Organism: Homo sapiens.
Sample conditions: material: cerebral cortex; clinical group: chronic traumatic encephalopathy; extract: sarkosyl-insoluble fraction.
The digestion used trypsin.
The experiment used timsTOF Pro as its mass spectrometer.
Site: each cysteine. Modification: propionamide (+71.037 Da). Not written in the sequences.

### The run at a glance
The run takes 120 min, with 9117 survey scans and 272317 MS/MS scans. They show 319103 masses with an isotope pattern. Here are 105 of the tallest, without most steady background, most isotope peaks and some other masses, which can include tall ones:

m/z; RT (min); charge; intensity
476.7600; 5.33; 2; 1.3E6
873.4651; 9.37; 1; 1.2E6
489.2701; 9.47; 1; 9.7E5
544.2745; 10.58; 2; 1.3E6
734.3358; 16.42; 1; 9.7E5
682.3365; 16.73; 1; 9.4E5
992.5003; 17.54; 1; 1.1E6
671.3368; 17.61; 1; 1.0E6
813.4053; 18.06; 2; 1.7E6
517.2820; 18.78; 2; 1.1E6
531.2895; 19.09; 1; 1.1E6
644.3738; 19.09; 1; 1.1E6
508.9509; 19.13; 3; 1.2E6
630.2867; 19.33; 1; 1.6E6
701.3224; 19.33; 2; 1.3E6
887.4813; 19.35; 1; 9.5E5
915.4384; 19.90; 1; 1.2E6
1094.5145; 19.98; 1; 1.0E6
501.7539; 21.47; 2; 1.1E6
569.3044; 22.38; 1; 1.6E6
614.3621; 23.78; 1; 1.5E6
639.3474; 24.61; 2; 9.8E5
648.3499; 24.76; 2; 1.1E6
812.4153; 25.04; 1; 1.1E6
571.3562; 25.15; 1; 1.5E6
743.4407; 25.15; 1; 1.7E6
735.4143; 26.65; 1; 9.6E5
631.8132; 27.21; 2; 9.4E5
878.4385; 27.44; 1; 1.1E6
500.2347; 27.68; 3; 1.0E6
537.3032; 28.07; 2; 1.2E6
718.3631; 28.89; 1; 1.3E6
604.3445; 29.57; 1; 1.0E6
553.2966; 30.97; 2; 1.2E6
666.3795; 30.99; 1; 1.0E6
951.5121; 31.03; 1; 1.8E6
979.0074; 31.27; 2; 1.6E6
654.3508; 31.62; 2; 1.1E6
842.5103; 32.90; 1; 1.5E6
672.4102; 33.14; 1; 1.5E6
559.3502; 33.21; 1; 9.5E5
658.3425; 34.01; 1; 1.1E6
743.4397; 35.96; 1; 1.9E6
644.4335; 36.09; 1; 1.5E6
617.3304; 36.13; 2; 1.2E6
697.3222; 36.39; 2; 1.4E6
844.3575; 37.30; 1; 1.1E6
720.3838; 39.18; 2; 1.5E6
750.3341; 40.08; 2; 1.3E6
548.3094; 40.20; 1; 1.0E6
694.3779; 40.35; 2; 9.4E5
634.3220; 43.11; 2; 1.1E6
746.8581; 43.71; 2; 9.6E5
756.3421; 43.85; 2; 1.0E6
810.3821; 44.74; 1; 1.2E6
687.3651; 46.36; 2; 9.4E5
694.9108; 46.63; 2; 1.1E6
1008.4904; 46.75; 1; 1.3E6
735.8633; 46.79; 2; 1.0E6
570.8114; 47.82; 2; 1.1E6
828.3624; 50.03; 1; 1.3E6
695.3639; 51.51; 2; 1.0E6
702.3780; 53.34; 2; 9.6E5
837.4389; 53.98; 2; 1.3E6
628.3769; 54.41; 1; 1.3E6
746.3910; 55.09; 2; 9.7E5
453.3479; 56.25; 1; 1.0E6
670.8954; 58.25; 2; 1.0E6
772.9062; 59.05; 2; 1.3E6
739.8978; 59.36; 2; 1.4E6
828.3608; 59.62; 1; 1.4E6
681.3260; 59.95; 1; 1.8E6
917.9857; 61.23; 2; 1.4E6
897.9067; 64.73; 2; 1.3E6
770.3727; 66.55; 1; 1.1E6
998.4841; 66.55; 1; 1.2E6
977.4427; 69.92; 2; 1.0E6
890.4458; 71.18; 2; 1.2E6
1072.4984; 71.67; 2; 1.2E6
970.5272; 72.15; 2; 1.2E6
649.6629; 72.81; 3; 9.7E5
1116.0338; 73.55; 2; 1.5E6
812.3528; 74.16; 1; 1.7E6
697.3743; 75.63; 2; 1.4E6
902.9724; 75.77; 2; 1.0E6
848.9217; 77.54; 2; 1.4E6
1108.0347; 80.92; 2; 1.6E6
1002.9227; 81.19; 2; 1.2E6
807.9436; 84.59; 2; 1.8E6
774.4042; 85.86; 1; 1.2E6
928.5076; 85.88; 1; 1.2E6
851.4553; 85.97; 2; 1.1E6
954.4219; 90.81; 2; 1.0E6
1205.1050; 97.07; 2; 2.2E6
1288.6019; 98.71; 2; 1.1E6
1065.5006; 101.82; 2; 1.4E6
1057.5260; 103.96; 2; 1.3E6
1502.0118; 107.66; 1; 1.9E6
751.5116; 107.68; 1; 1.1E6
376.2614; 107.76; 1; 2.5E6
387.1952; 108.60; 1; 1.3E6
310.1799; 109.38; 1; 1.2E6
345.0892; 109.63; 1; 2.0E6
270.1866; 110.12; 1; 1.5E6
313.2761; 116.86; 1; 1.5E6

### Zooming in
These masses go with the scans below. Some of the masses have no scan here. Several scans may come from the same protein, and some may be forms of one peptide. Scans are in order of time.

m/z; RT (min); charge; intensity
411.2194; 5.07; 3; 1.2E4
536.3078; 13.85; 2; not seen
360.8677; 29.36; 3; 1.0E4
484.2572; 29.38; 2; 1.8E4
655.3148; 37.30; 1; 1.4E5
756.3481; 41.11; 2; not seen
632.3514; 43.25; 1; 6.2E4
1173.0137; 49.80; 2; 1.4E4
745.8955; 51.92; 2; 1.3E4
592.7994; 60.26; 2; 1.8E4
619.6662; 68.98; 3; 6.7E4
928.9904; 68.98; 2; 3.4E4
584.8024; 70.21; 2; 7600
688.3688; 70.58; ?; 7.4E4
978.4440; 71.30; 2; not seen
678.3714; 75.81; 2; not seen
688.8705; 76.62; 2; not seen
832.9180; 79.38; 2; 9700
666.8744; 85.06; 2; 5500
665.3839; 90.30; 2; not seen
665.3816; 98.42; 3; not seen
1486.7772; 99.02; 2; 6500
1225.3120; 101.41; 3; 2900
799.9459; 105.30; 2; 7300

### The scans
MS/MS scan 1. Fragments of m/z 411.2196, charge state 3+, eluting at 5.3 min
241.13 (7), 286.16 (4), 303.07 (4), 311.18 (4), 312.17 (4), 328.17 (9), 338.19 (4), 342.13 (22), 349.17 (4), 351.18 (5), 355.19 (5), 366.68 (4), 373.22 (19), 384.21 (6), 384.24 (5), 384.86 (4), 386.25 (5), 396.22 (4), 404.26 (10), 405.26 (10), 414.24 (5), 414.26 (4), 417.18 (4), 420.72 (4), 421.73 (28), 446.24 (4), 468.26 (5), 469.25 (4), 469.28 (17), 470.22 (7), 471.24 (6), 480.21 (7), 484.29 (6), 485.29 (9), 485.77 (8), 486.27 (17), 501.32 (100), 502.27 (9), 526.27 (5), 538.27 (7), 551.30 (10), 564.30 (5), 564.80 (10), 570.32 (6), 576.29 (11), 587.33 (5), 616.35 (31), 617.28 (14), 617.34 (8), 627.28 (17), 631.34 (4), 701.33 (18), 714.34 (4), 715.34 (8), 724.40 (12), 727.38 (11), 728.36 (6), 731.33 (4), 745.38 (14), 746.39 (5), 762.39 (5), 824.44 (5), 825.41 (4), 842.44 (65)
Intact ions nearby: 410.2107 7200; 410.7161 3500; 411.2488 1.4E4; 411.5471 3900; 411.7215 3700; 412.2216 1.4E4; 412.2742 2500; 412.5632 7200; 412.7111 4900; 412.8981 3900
Possible sequences:
- NFKPEDPTRK, 99%
Peak assignments:
- 404.26: y3
- 501.32: y4
- 616.35: y5
- 745.38: y6
- 842.44: y7
- 421.73: y7 2+
- 485.77: y8 2+
- 731.33: b6
- 386.25: y3-H2O
- 484.29: y4-NH3
- 727.38: y6-H2O
- 728.36: y6-NH3
- 824.44: y7-H2O
- 825.41: y7-NH3
- 469.25: b4-H2O
- 373.22: internal FKP
- 470.22: internal KPED
- 502.27: internal FKPE

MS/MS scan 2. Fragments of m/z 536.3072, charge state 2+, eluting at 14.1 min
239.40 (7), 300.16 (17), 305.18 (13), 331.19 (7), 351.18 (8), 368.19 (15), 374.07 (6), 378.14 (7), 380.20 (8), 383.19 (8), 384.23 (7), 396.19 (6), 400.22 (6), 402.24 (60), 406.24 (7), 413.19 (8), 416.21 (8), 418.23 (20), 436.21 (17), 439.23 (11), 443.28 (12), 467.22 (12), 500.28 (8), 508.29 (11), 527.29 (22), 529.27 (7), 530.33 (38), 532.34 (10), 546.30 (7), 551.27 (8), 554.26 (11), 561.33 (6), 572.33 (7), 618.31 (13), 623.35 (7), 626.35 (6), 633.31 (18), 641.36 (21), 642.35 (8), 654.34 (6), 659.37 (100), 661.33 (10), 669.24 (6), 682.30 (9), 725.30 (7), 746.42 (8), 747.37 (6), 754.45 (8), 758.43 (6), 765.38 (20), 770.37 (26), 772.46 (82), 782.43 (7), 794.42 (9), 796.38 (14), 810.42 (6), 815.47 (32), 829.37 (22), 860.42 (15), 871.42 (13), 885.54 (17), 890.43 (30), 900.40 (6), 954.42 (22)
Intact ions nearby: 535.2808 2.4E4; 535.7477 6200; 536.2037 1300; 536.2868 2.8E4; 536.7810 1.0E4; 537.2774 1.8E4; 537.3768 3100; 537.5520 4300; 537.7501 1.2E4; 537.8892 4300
Possible sequences:
- GEIIEKPSAK, 99%
Peak assignments:
- 305.18: y3
- 402.24: y4
- 530.33: y5
- 659.37: y6
- 772.46: y7
- 885.54: y8
- 443.28: y8 2+
- 300.16: b3
- 384.23: y4-H2O
- 641.36: y6-H2O
- 642.35: y6-NH3
- 754.45: y7-H2O
Another precursor seems to contribute: SITHDIEEK [z=2] - b4 439.23, b5 554.26, y5 633.31, y6 770.37, y7 871.42

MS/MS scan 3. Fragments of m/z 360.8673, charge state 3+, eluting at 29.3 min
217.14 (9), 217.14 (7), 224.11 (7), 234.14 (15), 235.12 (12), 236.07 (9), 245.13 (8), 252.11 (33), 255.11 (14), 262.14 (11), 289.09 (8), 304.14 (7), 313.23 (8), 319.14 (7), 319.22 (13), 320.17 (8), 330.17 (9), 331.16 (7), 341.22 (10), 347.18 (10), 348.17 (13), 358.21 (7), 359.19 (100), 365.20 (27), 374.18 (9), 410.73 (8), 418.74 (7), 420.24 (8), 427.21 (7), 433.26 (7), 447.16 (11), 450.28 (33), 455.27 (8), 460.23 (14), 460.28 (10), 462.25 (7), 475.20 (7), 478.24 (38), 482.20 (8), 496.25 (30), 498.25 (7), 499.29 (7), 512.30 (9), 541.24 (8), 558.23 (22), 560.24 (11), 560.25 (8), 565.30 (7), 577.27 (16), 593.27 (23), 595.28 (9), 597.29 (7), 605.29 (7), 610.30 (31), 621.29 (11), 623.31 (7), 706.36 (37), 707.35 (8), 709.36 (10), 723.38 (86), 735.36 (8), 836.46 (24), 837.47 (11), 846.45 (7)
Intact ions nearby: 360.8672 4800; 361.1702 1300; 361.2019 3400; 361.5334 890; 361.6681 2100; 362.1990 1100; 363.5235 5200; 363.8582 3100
Possible sequences:
- IMLLNHPDK, 99%
Peak assignments:
- 262.14: y2
- 359.19: y3
- 496.25: y4
- 610.30: y5
- 723.38: y6
- 836.46: y7
- 418.74: y7 2+
- 245.13: b2
- 358.21: b3
- 478.24: y4-H2O
- 593.27: y5-NH3
- 706.36: y6-NH3
- 217.14: a2
- 224.11: internal NH-CO
- 252.11: internal NH
- 341.22: internal LLN
- 365.20: internal LNH
- 462.25: internal LNHP

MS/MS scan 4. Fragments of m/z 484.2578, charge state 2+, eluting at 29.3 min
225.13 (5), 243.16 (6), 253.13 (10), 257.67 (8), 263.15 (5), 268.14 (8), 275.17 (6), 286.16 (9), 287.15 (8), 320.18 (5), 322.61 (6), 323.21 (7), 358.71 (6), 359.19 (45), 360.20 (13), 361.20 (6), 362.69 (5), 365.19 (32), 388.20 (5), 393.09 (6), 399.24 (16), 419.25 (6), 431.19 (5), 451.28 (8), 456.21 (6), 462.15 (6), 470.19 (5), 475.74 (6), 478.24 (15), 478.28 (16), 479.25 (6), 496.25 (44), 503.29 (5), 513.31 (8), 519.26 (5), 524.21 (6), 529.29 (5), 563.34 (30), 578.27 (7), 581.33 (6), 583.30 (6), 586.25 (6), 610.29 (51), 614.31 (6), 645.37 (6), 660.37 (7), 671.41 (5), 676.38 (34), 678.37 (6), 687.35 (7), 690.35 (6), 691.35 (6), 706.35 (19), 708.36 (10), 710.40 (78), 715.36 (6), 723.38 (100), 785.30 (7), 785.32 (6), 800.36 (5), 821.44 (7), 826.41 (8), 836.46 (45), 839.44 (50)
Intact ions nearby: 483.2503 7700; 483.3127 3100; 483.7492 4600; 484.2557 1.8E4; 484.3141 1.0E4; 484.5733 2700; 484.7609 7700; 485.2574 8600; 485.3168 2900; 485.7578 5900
Possible sequences:
- MLLNHPDK, 50%
- MILNHPDK, 50%
Peak assignments (top candidate):
- 359.19: y3
- 496.25: y4
- 610.29: y5
- 723.38: y6
- 836.46: y7
- 478.24: y4-H2O
- 706.35: y6-NH3
- 475.74: precursor-NH3 2+
- 365.19: internal LNH
- 478.28: internal LLNH

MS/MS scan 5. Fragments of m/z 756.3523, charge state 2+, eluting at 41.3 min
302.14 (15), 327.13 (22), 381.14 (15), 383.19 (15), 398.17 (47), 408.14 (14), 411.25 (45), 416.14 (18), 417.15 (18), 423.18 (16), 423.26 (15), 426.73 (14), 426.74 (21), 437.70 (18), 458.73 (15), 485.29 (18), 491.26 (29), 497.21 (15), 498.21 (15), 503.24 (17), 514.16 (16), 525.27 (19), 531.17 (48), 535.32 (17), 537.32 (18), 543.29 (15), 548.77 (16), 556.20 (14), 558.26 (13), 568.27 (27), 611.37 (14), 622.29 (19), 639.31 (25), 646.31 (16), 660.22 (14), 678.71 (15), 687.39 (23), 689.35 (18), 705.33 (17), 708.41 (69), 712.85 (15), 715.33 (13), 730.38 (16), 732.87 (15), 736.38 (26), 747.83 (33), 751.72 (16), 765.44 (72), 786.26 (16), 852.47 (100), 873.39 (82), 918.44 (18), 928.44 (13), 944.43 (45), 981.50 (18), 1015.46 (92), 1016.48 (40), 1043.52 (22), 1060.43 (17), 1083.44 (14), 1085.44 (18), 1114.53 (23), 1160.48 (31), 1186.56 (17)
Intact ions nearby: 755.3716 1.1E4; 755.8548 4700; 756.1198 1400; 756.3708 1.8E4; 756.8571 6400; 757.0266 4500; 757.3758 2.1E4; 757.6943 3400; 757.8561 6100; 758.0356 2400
Possible sequences:
- NPDAVAAPYCYTR, 90%
Peak assignments:
- 873.39: y6
- 944.43: y7
- 1015.46: y8
- 1114.53: y9
- 327.13: b3
- 398.17: b4
- 568.27: b6
- 639.31: b7
- 548.77: y9-H2O 2+
- 381.14: b4-NH3
- 622.29: b7-NH3
- 747.83: precursor-NH3 2+
- 383.19: internal PDAV
- 525.27: internal PDAVAA

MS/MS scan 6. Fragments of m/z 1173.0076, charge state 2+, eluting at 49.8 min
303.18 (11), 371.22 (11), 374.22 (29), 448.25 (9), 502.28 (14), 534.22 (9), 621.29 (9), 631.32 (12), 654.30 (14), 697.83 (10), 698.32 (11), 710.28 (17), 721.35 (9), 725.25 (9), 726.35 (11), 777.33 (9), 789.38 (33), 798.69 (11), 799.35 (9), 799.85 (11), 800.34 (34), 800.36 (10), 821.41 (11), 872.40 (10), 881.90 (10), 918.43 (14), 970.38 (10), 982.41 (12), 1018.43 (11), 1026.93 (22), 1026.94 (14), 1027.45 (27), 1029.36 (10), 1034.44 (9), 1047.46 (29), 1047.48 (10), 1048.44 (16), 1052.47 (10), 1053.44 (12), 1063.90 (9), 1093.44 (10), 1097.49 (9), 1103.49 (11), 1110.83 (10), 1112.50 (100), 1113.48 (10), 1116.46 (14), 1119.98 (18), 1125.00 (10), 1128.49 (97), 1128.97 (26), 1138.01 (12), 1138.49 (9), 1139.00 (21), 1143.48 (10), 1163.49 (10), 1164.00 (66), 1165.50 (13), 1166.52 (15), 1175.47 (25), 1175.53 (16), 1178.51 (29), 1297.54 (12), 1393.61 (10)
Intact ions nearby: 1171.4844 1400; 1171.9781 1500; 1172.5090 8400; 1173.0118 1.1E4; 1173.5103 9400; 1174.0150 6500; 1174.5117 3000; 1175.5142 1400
Possible sequences:
- LYSSEDQNTLM(+15.99)EESAEQAQR, 85%
- something else, 15%
Peak assignments:
- 303.18: y2
- 374.22: y3
- 502.28: y4
- 631.32: y5
- 789.38: y7
- 918.43: y8
- 1047.46: y9
- 654.30: y11 2+
- 1116.46: y19 2+
- 982.41: y17-H2O 2+
- 1164.00: precursor-H2O 2+

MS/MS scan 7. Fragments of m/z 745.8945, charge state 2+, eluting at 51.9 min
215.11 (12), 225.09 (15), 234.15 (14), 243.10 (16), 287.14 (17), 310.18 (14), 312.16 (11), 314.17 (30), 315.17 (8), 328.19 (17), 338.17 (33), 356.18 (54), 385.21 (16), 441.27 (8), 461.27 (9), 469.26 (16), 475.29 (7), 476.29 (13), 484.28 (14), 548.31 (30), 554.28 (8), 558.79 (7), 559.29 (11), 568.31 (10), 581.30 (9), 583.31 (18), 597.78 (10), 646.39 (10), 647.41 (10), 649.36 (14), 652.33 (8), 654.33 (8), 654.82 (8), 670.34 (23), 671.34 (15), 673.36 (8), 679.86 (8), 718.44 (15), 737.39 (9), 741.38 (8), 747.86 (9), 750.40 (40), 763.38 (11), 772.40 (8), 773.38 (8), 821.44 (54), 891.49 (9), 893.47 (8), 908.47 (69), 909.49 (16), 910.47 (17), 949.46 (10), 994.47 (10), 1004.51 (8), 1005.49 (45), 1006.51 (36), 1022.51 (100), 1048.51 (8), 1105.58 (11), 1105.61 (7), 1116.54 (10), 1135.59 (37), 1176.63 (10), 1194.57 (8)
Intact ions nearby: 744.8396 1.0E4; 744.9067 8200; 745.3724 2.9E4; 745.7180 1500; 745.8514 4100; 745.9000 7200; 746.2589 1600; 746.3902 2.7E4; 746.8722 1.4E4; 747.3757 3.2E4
Possible sequences:
- QNINLSAPIMSRF, 40%
- something else, 60%
Peak assignments:
- 750.40: y6
- 821.44: y7
- 908.47: y8
- 1135.59: y10
- 568.31: y10 2+
- 583.31: b5
- 670.34: b6
- 741.38: b7
- 1004.51: y9-NH3
- 559.29: y10-H2O 2+
- 673.36: y12-NH3 2+
- 652.33: b6-H2O
- 737.39: precursor-NH3 2+

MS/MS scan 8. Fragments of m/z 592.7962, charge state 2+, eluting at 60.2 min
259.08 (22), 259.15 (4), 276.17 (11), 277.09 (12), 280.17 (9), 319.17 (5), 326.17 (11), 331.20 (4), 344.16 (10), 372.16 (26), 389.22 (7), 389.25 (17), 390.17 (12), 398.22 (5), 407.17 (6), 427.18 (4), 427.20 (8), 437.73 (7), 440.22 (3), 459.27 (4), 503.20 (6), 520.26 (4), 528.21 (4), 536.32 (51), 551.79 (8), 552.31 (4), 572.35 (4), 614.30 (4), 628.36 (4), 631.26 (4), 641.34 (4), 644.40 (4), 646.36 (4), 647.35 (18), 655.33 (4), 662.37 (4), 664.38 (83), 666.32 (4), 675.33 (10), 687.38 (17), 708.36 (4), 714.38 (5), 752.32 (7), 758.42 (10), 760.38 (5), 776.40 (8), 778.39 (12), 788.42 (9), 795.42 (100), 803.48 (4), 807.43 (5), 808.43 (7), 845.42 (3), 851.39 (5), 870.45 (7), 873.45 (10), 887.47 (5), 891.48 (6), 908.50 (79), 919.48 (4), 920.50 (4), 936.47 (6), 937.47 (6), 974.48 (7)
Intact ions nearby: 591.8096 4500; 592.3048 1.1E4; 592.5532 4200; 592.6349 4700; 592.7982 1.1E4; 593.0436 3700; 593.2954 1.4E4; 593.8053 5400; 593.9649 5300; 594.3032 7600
Possible sequences:
- EM(+15.99)IMQFITR, 99%
Peak assignments:
- 276.17: y2
- 389.25: y3
- 536.32: y4
- 664.38: y5
- 795.42: y6
- 398.22: y6 2+
- 908.50: y7
- 277.09: b2
- 390.17: b3
- 646.36: y5-H2O
- 647.35: y5-NH3
- 778.39: y6-NH3
- 891.48: y7-NH3
- 259.08: b2-H2O
- 326.17: b3-CH4SO
- 372.16: b3-H2O
- 503.20: b4-H2O
- 631.26: b5-H2O
- 845.42: b7-CH4SO
- 407.17: internal MQF
- 520.26: internal IMQF

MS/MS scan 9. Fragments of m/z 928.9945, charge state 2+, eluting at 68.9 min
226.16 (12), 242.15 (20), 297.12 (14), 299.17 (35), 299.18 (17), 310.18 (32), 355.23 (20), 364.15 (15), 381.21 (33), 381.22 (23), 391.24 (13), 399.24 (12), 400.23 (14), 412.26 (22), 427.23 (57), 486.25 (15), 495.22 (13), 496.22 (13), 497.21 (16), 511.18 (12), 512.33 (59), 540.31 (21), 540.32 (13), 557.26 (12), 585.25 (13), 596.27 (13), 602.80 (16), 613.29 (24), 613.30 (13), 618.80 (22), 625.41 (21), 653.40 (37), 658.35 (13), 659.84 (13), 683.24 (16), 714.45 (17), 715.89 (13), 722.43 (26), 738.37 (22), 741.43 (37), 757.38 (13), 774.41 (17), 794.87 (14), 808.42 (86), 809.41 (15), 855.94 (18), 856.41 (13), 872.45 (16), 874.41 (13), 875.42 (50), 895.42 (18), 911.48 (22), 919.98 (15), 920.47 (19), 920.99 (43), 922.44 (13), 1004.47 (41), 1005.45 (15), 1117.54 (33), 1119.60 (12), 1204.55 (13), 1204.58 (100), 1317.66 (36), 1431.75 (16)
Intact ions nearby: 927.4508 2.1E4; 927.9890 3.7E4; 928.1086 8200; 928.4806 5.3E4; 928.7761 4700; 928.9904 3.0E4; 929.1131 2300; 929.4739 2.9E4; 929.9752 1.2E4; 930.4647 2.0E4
Possible sequences:
- LQGQLLSIEHEVEAYK, 99%
Peak assignments:
- 310.18: y2
- 381.21: y3
- 738.37: y6
- 875.42: y7
- 1004.47: y8
- 1117.54: y9
- 1204.58: y10
- 602.80: y10 2+
- 1317.66: y11
- 715.89: y12 2+
- 808.42: y14 2+
- 872.45: y15 2+
- 242.15: b2
- 299.17: b3
- 427.23: b4
- 540.32: b5
- 653.40: b6
- 1119.60: b10
- 774.41: b14 2+
- 855.94: b15 2+
- 722.43: b7-H2O
- 625.41: a6
- 919.98: precursor-H2O 2+
- 920.47: precursor-NH3 2+
- 355.23: internal QLL
- 364.15: internal EAY
- 412.26: internal GQLL
- 495.22: internal EHEV

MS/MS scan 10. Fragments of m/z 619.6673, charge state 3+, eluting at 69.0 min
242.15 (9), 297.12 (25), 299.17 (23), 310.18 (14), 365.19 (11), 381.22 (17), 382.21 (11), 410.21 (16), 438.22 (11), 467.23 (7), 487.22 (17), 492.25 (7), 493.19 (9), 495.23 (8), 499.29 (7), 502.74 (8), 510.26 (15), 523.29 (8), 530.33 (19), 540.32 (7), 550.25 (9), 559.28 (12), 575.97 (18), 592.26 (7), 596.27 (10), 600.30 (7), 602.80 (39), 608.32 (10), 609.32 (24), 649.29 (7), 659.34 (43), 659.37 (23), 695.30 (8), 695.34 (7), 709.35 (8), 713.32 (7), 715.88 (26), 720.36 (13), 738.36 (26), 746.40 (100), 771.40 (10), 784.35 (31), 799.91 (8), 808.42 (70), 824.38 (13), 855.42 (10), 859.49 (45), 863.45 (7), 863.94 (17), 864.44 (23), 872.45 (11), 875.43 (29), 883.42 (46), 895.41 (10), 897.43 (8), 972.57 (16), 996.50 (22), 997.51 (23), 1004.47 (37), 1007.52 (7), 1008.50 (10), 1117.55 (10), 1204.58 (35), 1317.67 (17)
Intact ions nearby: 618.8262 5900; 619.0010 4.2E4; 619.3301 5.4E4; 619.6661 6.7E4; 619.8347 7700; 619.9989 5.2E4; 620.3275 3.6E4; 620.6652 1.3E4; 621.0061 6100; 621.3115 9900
The same neutral mass as scan 9, in a different charge state and at about the same time. Recurring here: scan 9's y8, y9, y10, y10 2+, y11, y12 2+, y14 2+ and y15 2+.
Possible sequences:
- LQGQLLSIEHEVEAYK, 99%
Peak assignments:
- 310.18: y2
- 381.22: y3
- 510.26: y4
- 609.32: y5
- 738.36: y6
- 875.43: y7
- 438.22: y7 2+
- 1004.47: y8
- 502.74: y8 2+
- 1117.55: y9
- 559.28: y9 2+
- 1204.58: y10
- 602.80: y10 2+
- 1317.67: y11
- 659.34: y11 2+
- 715.88: y12 2+
- 808.42: y14 2+
- 872.45: y15 2+
- 242.15: b2
- 299.17: b3
- 540.32: b5
- 492.25: y4-H2O
- 720.36: y6-H2O
- 771.40: y13-NH3 2+
- 799.91: y14-NH3 2+
- 863.45: y15-H2O 2+
- 863.94: y15-NH3 2+
- 410.21: b4-NH3
- 523.29: b5-NH3
- 467.23: internal SIEH
- 864.44: y15-NH3 2+ isotope
Another precursor seems to contribute: YKEEYAVLISEAQAIK [z=3] - y5 530.33, b4 550.25, y6 659.37, b5 713.32, y7 746.40, b6 784.35, y8 859.49, b7 883.42, y9 972.57, b8 996.50

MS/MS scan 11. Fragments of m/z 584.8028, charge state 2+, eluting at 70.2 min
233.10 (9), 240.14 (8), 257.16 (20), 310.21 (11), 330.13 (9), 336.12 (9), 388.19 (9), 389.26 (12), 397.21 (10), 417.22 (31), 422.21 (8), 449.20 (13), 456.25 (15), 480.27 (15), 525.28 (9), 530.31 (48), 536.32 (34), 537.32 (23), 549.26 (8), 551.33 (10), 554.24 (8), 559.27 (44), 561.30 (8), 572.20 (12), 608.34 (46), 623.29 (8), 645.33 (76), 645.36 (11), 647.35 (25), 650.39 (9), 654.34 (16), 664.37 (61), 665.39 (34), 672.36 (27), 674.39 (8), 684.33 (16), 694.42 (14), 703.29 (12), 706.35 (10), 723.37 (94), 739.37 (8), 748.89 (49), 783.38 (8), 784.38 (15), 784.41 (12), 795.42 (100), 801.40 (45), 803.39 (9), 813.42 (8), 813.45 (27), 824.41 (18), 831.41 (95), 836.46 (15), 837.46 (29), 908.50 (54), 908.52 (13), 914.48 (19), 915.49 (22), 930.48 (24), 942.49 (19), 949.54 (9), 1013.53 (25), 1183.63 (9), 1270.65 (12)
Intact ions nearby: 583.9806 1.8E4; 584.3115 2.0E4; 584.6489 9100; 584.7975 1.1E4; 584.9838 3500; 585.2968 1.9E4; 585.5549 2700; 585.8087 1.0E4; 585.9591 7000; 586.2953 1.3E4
Relative to scan 8, this peptide measures about 15.99 Da lighter. The peaks in common include that scan's y3, y4, y5, y6 and y7.
Possible sequences:
- EMIMQFITR, 99%
Peak assignments:
- 389.26: y3
- 536.32: y4
- 664.37: y5
- 795.42: y6
- 908.50: y7
- 647.35: y5-NH3
- 233.10: a2

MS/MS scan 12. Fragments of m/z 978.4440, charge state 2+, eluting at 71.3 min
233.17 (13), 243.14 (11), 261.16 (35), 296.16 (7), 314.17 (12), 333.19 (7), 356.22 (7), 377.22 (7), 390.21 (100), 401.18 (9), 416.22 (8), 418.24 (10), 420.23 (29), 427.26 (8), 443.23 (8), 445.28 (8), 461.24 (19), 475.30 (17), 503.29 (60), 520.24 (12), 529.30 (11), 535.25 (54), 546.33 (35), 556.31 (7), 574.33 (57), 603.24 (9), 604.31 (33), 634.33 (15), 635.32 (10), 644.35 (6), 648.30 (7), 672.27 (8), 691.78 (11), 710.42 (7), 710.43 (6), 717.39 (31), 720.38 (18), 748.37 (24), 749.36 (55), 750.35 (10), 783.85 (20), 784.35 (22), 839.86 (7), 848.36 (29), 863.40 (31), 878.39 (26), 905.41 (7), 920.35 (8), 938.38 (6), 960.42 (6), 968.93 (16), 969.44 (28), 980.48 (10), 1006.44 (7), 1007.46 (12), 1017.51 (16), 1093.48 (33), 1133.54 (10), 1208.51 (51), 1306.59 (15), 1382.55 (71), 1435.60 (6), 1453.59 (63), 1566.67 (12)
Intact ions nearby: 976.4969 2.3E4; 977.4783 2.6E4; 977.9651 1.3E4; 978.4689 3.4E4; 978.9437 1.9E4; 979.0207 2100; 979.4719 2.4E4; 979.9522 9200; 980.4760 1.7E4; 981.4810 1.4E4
Possible sequences:
- FLELACDSQEDVDSWK, 99%
Peak assignments:
- 333.19: y2
- 420.23: y3
- 535.25: y4
- 634.33: y5
- 749.36: y6
- 878.39: y7
- 1006.44: y8
- 1093.48: y9
- 1208.51: y10
- 1382.55: y11
- 691.78: y11 2+
- 1453.59: y12
- 1566.67: y13
- 783.85: y13 2+
- 848.36: y14 2+
- 261.16: b2
- 390.21: b3
- 503.29: b4
- 574.33: b5
- 748.37: b6
- 863.40: b7
- 1435.60: y12-H2O
- 839.86: y14-NH3 2+
- 556.31: b5-H2O
- 233.17: a2
- 475.30: a4
- 546.33: a5
- 720.38: a6
- 969.44: precursor-H2O 2+
- 243.14: internal LE
- 296.16: internal ELA-H2O
- 314.17: internal ELA
- 356.22: internal LEL
- 427.26: internal LELA
- 784.35: y13 2+ isotope
Another precursor seems to contribute: FSGLDQCDGGWLADGSVR [z=2] - y4 418.24, b5 520.24, y6 604.31, b6 648.30, y7 717.39, y10 1017.51, y12 1306.59

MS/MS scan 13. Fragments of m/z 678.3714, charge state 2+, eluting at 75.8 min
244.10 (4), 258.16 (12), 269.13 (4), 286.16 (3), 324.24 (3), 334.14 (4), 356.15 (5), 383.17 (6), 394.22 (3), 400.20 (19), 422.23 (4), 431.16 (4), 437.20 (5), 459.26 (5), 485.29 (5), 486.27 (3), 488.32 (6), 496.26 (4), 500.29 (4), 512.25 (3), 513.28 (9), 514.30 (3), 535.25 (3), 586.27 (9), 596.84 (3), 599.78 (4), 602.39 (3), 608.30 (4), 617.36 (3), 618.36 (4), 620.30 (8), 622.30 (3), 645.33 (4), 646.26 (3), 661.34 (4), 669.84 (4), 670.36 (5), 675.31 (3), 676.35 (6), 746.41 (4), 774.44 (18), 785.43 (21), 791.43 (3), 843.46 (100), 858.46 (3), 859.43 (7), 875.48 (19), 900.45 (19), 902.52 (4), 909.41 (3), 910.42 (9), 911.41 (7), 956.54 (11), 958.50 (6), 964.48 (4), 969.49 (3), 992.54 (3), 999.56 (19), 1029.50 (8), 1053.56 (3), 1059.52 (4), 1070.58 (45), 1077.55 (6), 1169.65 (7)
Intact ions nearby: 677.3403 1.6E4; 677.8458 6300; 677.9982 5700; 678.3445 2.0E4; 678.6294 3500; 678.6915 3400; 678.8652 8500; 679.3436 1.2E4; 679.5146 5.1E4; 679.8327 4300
Possible sequences:
- WVNLPEESLLR, 99%
Peak assignments:
- 488.32: y4
- 617.36: y5
- 746.41: y6
- 843.46: y7
- 422.23: y7 2+
- 956.54: y8
- 1070.58: y9
- 1169.65: y10
- 286.16: b2
- 400.20: b3
- 513.28: b4
- 1053.56: y9-NH3
- 383.17: b3-NH3
- 496.26: b4-NH3
- 258.16: a2
- 485.29: a4
- 356.15: internal PEE

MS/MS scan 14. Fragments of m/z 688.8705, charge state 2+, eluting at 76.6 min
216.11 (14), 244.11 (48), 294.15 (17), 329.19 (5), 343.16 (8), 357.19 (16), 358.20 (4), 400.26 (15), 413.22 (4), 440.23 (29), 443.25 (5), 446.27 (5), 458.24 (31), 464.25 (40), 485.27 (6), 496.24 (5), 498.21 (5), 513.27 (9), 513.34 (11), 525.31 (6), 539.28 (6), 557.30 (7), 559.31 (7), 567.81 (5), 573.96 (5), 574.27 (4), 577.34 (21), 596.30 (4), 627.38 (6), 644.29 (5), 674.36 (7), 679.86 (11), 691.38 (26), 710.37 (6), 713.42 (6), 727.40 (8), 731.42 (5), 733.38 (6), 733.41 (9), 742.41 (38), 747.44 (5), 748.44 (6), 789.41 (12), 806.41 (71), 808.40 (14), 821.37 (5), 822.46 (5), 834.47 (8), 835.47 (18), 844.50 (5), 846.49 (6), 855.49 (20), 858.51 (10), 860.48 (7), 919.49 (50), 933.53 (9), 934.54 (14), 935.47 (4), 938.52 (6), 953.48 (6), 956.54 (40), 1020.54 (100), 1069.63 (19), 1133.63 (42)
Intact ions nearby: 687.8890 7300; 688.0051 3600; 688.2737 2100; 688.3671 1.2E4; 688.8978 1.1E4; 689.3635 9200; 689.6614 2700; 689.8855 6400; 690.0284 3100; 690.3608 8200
Possible sequences:
- GWLTIS(+27.99)NIGIM(+15.99)K, 90%
Peak assignments:
- 294.15: y2
- 464.25: y4
- 577.34: y5
- 691.38: y6
- 806.41: y7
- 919.49: y8
- 1020.54: y9
- 1133.63: y10
- 244.11: b2
- 357.19: b3
- 458.24: b4
- 400.26: y4-CH4SO
- 513.34: y5-CH4SO
- 627.38: y6-CH4SO
- 674.36: y6-NH3
- 742.41: y7-CH4SO
- 855.49: y8-CH4SO
- 956.54: y9-CH4SO
- 1069.63: y10-CH4SO
- 440.23: b4-H2O
- 953.48: b9-NH3
- 216.11: a2
- 679.86: precursor-H2O 2+
- 343.16: internal IS(+27.99)N
- 443.25: internal LTIS(+27.99)

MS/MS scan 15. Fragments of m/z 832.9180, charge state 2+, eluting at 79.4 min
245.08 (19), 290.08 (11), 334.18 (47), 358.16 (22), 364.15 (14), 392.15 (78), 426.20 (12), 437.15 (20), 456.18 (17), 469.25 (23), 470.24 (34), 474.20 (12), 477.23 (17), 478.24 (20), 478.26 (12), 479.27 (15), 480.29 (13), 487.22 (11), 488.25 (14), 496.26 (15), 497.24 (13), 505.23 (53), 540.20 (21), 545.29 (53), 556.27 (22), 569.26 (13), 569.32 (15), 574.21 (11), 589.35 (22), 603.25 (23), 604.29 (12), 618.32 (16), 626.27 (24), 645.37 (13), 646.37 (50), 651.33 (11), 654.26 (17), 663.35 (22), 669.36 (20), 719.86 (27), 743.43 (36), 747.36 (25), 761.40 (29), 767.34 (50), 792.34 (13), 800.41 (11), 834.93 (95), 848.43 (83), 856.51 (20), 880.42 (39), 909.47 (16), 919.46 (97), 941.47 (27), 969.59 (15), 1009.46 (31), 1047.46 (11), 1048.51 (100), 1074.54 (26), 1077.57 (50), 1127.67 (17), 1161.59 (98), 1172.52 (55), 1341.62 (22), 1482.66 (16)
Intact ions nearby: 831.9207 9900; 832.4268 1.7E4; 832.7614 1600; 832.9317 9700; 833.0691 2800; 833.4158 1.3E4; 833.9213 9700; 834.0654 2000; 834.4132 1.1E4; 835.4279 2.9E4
Possible sequences:
- CDFTGTLIVVPDVSK, 90%
Peak assignments:
- 545.29: y5
- 743.43: y7
- 856.51: y8
- 969.59: y9
- 1127.67: y11
- 290.08: b2
- 437.15: b3
Another precursor seems to contribute: FDEILEASDGIMVAR [z=2] - b4 505.23, y5 589.35, b5 618.32, y6 646.37, y8 848.43, y9 919.46, y10 1048.51, y11 1161.59

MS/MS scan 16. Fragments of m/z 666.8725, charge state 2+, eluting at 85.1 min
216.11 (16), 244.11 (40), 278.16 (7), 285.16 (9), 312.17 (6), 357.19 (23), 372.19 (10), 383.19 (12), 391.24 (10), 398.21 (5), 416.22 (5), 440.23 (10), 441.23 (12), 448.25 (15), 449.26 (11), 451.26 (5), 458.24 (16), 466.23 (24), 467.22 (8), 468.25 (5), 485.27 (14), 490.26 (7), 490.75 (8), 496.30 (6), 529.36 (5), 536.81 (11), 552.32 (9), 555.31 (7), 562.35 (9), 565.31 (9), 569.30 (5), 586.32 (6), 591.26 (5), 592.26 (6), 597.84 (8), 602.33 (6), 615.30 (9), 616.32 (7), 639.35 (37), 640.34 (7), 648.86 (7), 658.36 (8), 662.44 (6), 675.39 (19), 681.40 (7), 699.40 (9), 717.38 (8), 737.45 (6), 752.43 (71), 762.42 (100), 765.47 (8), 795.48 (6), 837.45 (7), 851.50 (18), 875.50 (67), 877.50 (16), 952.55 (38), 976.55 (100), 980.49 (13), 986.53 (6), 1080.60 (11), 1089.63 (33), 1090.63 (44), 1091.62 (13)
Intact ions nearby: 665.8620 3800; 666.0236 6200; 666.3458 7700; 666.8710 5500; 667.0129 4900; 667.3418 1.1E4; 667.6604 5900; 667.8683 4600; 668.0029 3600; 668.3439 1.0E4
Relative to scan 14, this peptide measures about 44.00 Da lighter. Shared peaks include scan 14's b2, b3 and b4. Moved by the same mass: that scan's y7 to 762.42, y8 to 875.50, y9 to 976.55, y10 to 1089.63.
Possible sequences:
- GWLTISNIGIMK, 99%
Peak assignments:
- 391.24: y3
- 448.25: y4
- 675.39: y6
- 762.42: y7
- 875.50: y8
- 976.55: y9
- 1089.63: y10
- 244.11: b2
- 357.19: b3
- 458.24: b4
- 658.36: b6
- 536.81: y10-NH3 2+
- 440.23: b4-H2O
- 640.34: b6-H2O
- 216.11: a2
- 285.16: internal NIG
- 372.19: internal SNIG
- 416.22: internal TISN
- 1090.63: y10 isotope

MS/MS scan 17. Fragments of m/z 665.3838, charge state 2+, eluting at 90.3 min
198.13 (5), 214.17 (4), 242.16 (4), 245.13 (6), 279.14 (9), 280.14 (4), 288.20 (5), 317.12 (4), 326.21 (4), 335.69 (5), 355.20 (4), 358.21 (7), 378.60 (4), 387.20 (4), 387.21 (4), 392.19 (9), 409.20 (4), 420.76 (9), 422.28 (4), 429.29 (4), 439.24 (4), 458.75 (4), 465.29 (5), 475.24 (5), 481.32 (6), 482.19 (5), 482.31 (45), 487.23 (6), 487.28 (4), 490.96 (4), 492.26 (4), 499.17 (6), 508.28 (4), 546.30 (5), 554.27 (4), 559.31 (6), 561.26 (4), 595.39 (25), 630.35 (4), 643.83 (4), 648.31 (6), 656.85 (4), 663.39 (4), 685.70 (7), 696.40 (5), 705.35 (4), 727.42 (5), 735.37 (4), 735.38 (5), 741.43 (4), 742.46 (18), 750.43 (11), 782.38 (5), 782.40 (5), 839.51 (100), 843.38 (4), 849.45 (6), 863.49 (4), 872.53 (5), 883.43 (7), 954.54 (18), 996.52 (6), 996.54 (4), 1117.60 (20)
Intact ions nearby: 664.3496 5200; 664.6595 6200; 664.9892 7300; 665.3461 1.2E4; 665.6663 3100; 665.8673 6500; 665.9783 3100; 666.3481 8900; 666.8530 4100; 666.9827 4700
Possible sequences:
- VLYDPFLPPLR, 99%
Peak assignments:
- 288.20: y2
- 482.31: y4
- 595.39: y5
- 742.46: y6
- 839.51: y7
- 954.54: y8
- 1117.60: y9
- 559.31: y9 2+
- 735.37: b6
- 465.29: y4-NH3
- 358.21: b3-H2O
- 245.13: internal PF

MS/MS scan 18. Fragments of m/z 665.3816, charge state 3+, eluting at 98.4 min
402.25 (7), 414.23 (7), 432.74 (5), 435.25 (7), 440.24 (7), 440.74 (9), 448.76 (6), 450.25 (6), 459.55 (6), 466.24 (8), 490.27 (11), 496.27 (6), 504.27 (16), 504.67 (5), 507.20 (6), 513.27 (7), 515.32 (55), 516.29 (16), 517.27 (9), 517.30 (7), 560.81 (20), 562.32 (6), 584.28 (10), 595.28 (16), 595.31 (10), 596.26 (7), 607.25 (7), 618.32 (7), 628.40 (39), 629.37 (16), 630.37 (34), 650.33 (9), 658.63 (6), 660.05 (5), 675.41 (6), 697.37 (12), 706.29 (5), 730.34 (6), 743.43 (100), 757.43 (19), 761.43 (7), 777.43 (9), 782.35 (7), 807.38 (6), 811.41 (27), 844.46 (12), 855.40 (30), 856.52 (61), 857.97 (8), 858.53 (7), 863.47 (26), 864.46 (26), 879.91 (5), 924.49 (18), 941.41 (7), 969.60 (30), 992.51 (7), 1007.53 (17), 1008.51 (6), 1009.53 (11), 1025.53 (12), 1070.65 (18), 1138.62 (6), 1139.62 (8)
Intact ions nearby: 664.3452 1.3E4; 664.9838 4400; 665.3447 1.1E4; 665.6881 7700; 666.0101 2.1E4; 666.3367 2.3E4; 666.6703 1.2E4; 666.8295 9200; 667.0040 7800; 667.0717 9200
Possible sequences:
- YSPHVLNLTLIDLPGITK, 99%
Peak assignments:
- 515.32: y5
- 628.40: y6
- 743.43: y7
- 856.52: y8
- 969.60: y9
- 1070.65: y10
- 584.28: b5
- 697.37: b6
- 811.41: b7
- 924.49: b8
- 1025.53: b9
- 513.27: b9 2+
- 1138.62: b10
- 1007.53: b9-H2O
- 1008.51: b9-NH3
- 504.27: b9-H2O 2+
- 560.81: b10-H2O 2+
- 1139.62: b10 isotope

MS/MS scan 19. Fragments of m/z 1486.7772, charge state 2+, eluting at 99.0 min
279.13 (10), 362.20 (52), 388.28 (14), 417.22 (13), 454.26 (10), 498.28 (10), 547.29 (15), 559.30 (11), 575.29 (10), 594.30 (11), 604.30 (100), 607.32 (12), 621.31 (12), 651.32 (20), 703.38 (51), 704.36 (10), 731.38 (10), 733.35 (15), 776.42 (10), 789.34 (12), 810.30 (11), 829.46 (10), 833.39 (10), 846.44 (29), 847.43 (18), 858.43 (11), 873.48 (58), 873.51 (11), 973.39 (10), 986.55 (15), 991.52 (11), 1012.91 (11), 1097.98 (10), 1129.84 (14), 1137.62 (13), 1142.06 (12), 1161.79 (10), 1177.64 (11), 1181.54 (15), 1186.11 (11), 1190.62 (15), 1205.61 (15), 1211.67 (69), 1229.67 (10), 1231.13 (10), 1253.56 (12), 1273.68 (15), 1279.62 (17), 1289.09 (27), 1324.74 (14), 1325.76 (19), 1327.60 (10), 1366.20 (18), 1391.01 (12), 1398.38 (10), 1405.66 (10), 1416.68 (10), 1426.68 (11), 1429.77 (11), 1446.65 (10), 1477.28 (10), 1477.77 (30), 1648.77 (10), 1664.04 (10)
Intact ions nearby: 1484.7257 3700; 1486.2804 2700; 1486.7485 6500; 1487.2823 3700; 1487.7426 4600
Possible sequences:
- LQDAFSALGQ(+0.98)SCLLELPQIAVVGGQSAGK, 45%
- LQDAFSALGQSCLLELPQIAVVGGQSAGK selected as M+1, 30%
- something else, 25%
Peak assignments (top candidate):
- 362.20: y4
- 547.29: y6
- 604.30: y7
- 703.38: y8
- 873.48: y10
- 986.55: y11
- 1211.67: y13
- 1324.74: y14
- 1366.20: y27 2+
- 575.29: b5
- 733.35: b7
- 846.44: b8
- 1648.77: b15
- 1190.62: y24-H2O 2+
- 1477.77: precursor-H2O 2+
- 1325.76: y14 isotope

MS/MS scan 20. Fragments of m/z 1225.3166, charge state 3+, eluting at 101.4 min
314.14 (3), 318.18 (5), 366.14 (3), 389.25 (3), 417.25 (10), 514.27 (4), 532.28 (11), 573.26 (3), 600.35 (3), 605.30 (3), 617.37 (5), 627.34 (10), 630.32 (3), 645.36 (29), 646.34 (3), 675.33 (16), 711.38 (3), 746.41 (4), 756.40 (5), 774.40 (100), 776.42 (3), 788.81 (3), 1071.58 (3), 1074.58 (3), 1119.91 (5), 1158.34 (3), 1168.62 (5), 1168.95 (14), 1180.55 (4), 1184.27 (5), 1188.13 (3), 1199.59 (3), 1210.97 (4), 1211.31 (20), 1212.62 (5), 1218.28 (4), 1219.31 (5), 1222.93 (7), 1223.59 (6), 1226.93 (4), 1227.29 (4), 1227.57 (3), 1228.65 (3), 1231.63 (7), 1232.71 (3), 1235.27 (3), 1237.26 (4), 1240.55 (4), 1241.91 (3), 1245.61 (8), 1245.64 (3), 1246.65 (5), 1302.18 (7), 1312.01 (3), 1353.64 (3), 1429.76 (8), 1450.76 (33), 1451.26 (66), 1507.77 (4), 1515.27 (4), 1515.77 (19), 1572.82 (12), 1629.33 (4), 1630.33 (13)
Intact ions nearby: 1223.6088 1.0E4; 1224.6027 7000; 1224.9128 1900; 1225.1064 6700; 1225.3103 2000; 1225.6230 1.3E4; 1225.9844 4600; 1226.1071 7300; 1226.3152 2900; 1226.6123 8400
Possible sequences:
- GVLLMLFGGVPKTTGEGTSLRGDINVCIVGDPSTAK, 40%
- VGVSSKPDSSPVLSPGNKAKPDDHRSRPGRPASYK, 5%
- something else, 55%
Peak assignments (top candidate):
- 675.33: y7
- 774.40: y8
- 1231.63: y24 2+
- 1450.76: b28 2+
- 756.40: y8-H2O
- 1515.27: y30-H2O 2+
- 1515.77: y30-NH3 2+
- 1219.31: precursor-H2O 3+
- 318.18: internal LFG
- 1451.26: b28 2+ isotope

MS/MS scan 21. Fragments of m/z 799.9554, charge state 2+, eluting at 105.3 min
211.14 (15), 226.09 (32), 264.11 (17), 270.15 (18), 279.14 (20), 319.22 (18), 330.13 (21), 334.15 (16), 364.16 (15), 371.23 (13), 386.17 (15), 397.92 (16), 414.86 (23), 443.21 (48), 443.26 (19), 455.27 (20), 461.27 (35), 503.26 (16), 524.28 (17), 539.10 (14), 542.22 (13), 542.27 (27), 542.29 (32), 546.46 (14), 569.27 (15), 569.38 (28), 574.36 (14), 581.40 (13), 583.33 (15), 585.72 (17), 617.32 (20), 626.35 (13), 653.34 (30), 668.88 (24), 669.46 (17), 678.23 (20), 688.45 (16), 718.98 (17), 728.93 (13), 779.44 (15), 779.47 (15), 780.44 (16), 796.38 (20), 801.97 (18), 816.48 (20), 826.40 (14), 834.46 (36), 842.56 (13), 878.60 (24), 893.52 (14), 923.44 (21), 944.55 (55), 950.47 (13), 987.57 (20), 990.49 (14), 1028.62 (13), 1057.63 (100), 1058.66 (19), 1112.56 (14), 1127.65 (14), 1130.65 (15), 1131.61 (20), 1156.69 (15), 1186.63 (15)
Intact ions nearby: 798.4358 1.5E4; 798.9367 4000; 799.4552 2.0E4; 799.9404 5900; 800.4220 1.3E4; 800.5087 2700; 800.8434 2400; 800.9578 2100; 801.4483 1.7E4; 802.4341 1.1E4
Possible sequences:
- (+27.99)-SVDLVIQELINTVK, 85%
- something else, 15%
Peak assignments:
- 461.27: y4
- 574.36: y5
- 816.48: y7
- 944.55: y8
- 1057.63: y9
- 1156.69: y10
- 330.13: b3
- 443.21: b4
- 542.29: b5
- 443.26: y4-H2O

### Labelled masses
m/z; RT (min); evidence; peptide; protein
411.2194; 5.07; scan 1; NFKPEDPTRK; DNM3
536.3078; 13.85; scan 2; GEIIEKPSAK; SLC12A6
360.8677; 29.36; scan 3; IMLLNHPDK; DNAJC19
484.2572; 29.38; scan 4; MLLNHPDK (I or L uncertain); DNAJC19 (or a close relative)
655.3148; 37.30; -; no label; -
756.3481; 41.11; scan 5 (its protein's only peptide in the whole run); NPDAVAAPYCYTR; LPA (rests on one peptide)
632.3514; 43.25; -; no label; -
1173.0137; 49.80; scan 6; LYSSEDQNTLM(+15.99)EESAEQAQR; DNM3
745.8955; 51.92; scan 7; QNINLSAPIMSRF (only a guess); MCM6, if the peptide is right
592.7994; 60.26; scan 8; EM(+15.99)IMQFITR; DNM3
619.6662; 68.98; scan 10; LQGQLLSIEHEVEAYK; DNM3
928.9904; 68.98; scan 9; LQGQLLSIEHEVEAYK; DNM3
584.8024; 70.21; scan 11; EMIMQFITR; DNM3
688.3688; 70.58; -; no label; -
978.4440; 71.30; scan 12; FLELACDSQEDVDSWK; DNM3
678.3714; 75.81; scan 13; WVNLPEESLLR; B4GAT1
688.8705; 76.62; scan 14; GWLTIS(+27.99)NIGIM(+15.99)K; DNM3
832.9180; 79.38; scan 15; CDFTGTLIVVPDVSK; MCM6
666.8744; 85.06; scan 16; GWLTISNIGIMK; DNM3
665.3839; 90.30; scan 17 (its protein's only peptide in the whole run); VLYDPFLPPLR; CA11 (rests on one peptide)
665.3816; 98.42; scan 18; YSPHVLNLTLIDLPGITK; DNM3 (or a close relative)
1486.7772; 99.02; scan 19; LQDAFSALGQ(+0.98)SCLLELPQIAVVGGQSAGK (only a guess); DNM3, if the peptide is right
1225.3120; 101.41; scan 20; GVLLMLFGGVPKTTGEGTSLRGDINVCIVGDPSTAK (only a guess); MCM6, if the peptide is right
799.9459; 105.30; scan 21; (+27.99)-SVDLVIQELINTVK; DNM3

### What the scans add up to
- Scans 1, 6, 8, 9, 10, 11, 12, 14, 16, 18 and 21: 8 peptides of Dynamin-3 (DNM3, Q9UQ16). These scans cover residues 125-142, 158-166, 300-325, 427-440, 530-541, 608-623 and 705-724 of its 869 residues. 1 of the peptides could also come from a close relative. Scan 19 may belong here too.
- Scans 3 and 4: 2 peptides of Mitochondrial import inner membrane translocase subunit TIM14 (DNAJC19, Q96DA6). These scans cover residues 85-93 of its 116 residues. 1 of the peptides could also come from a close relative.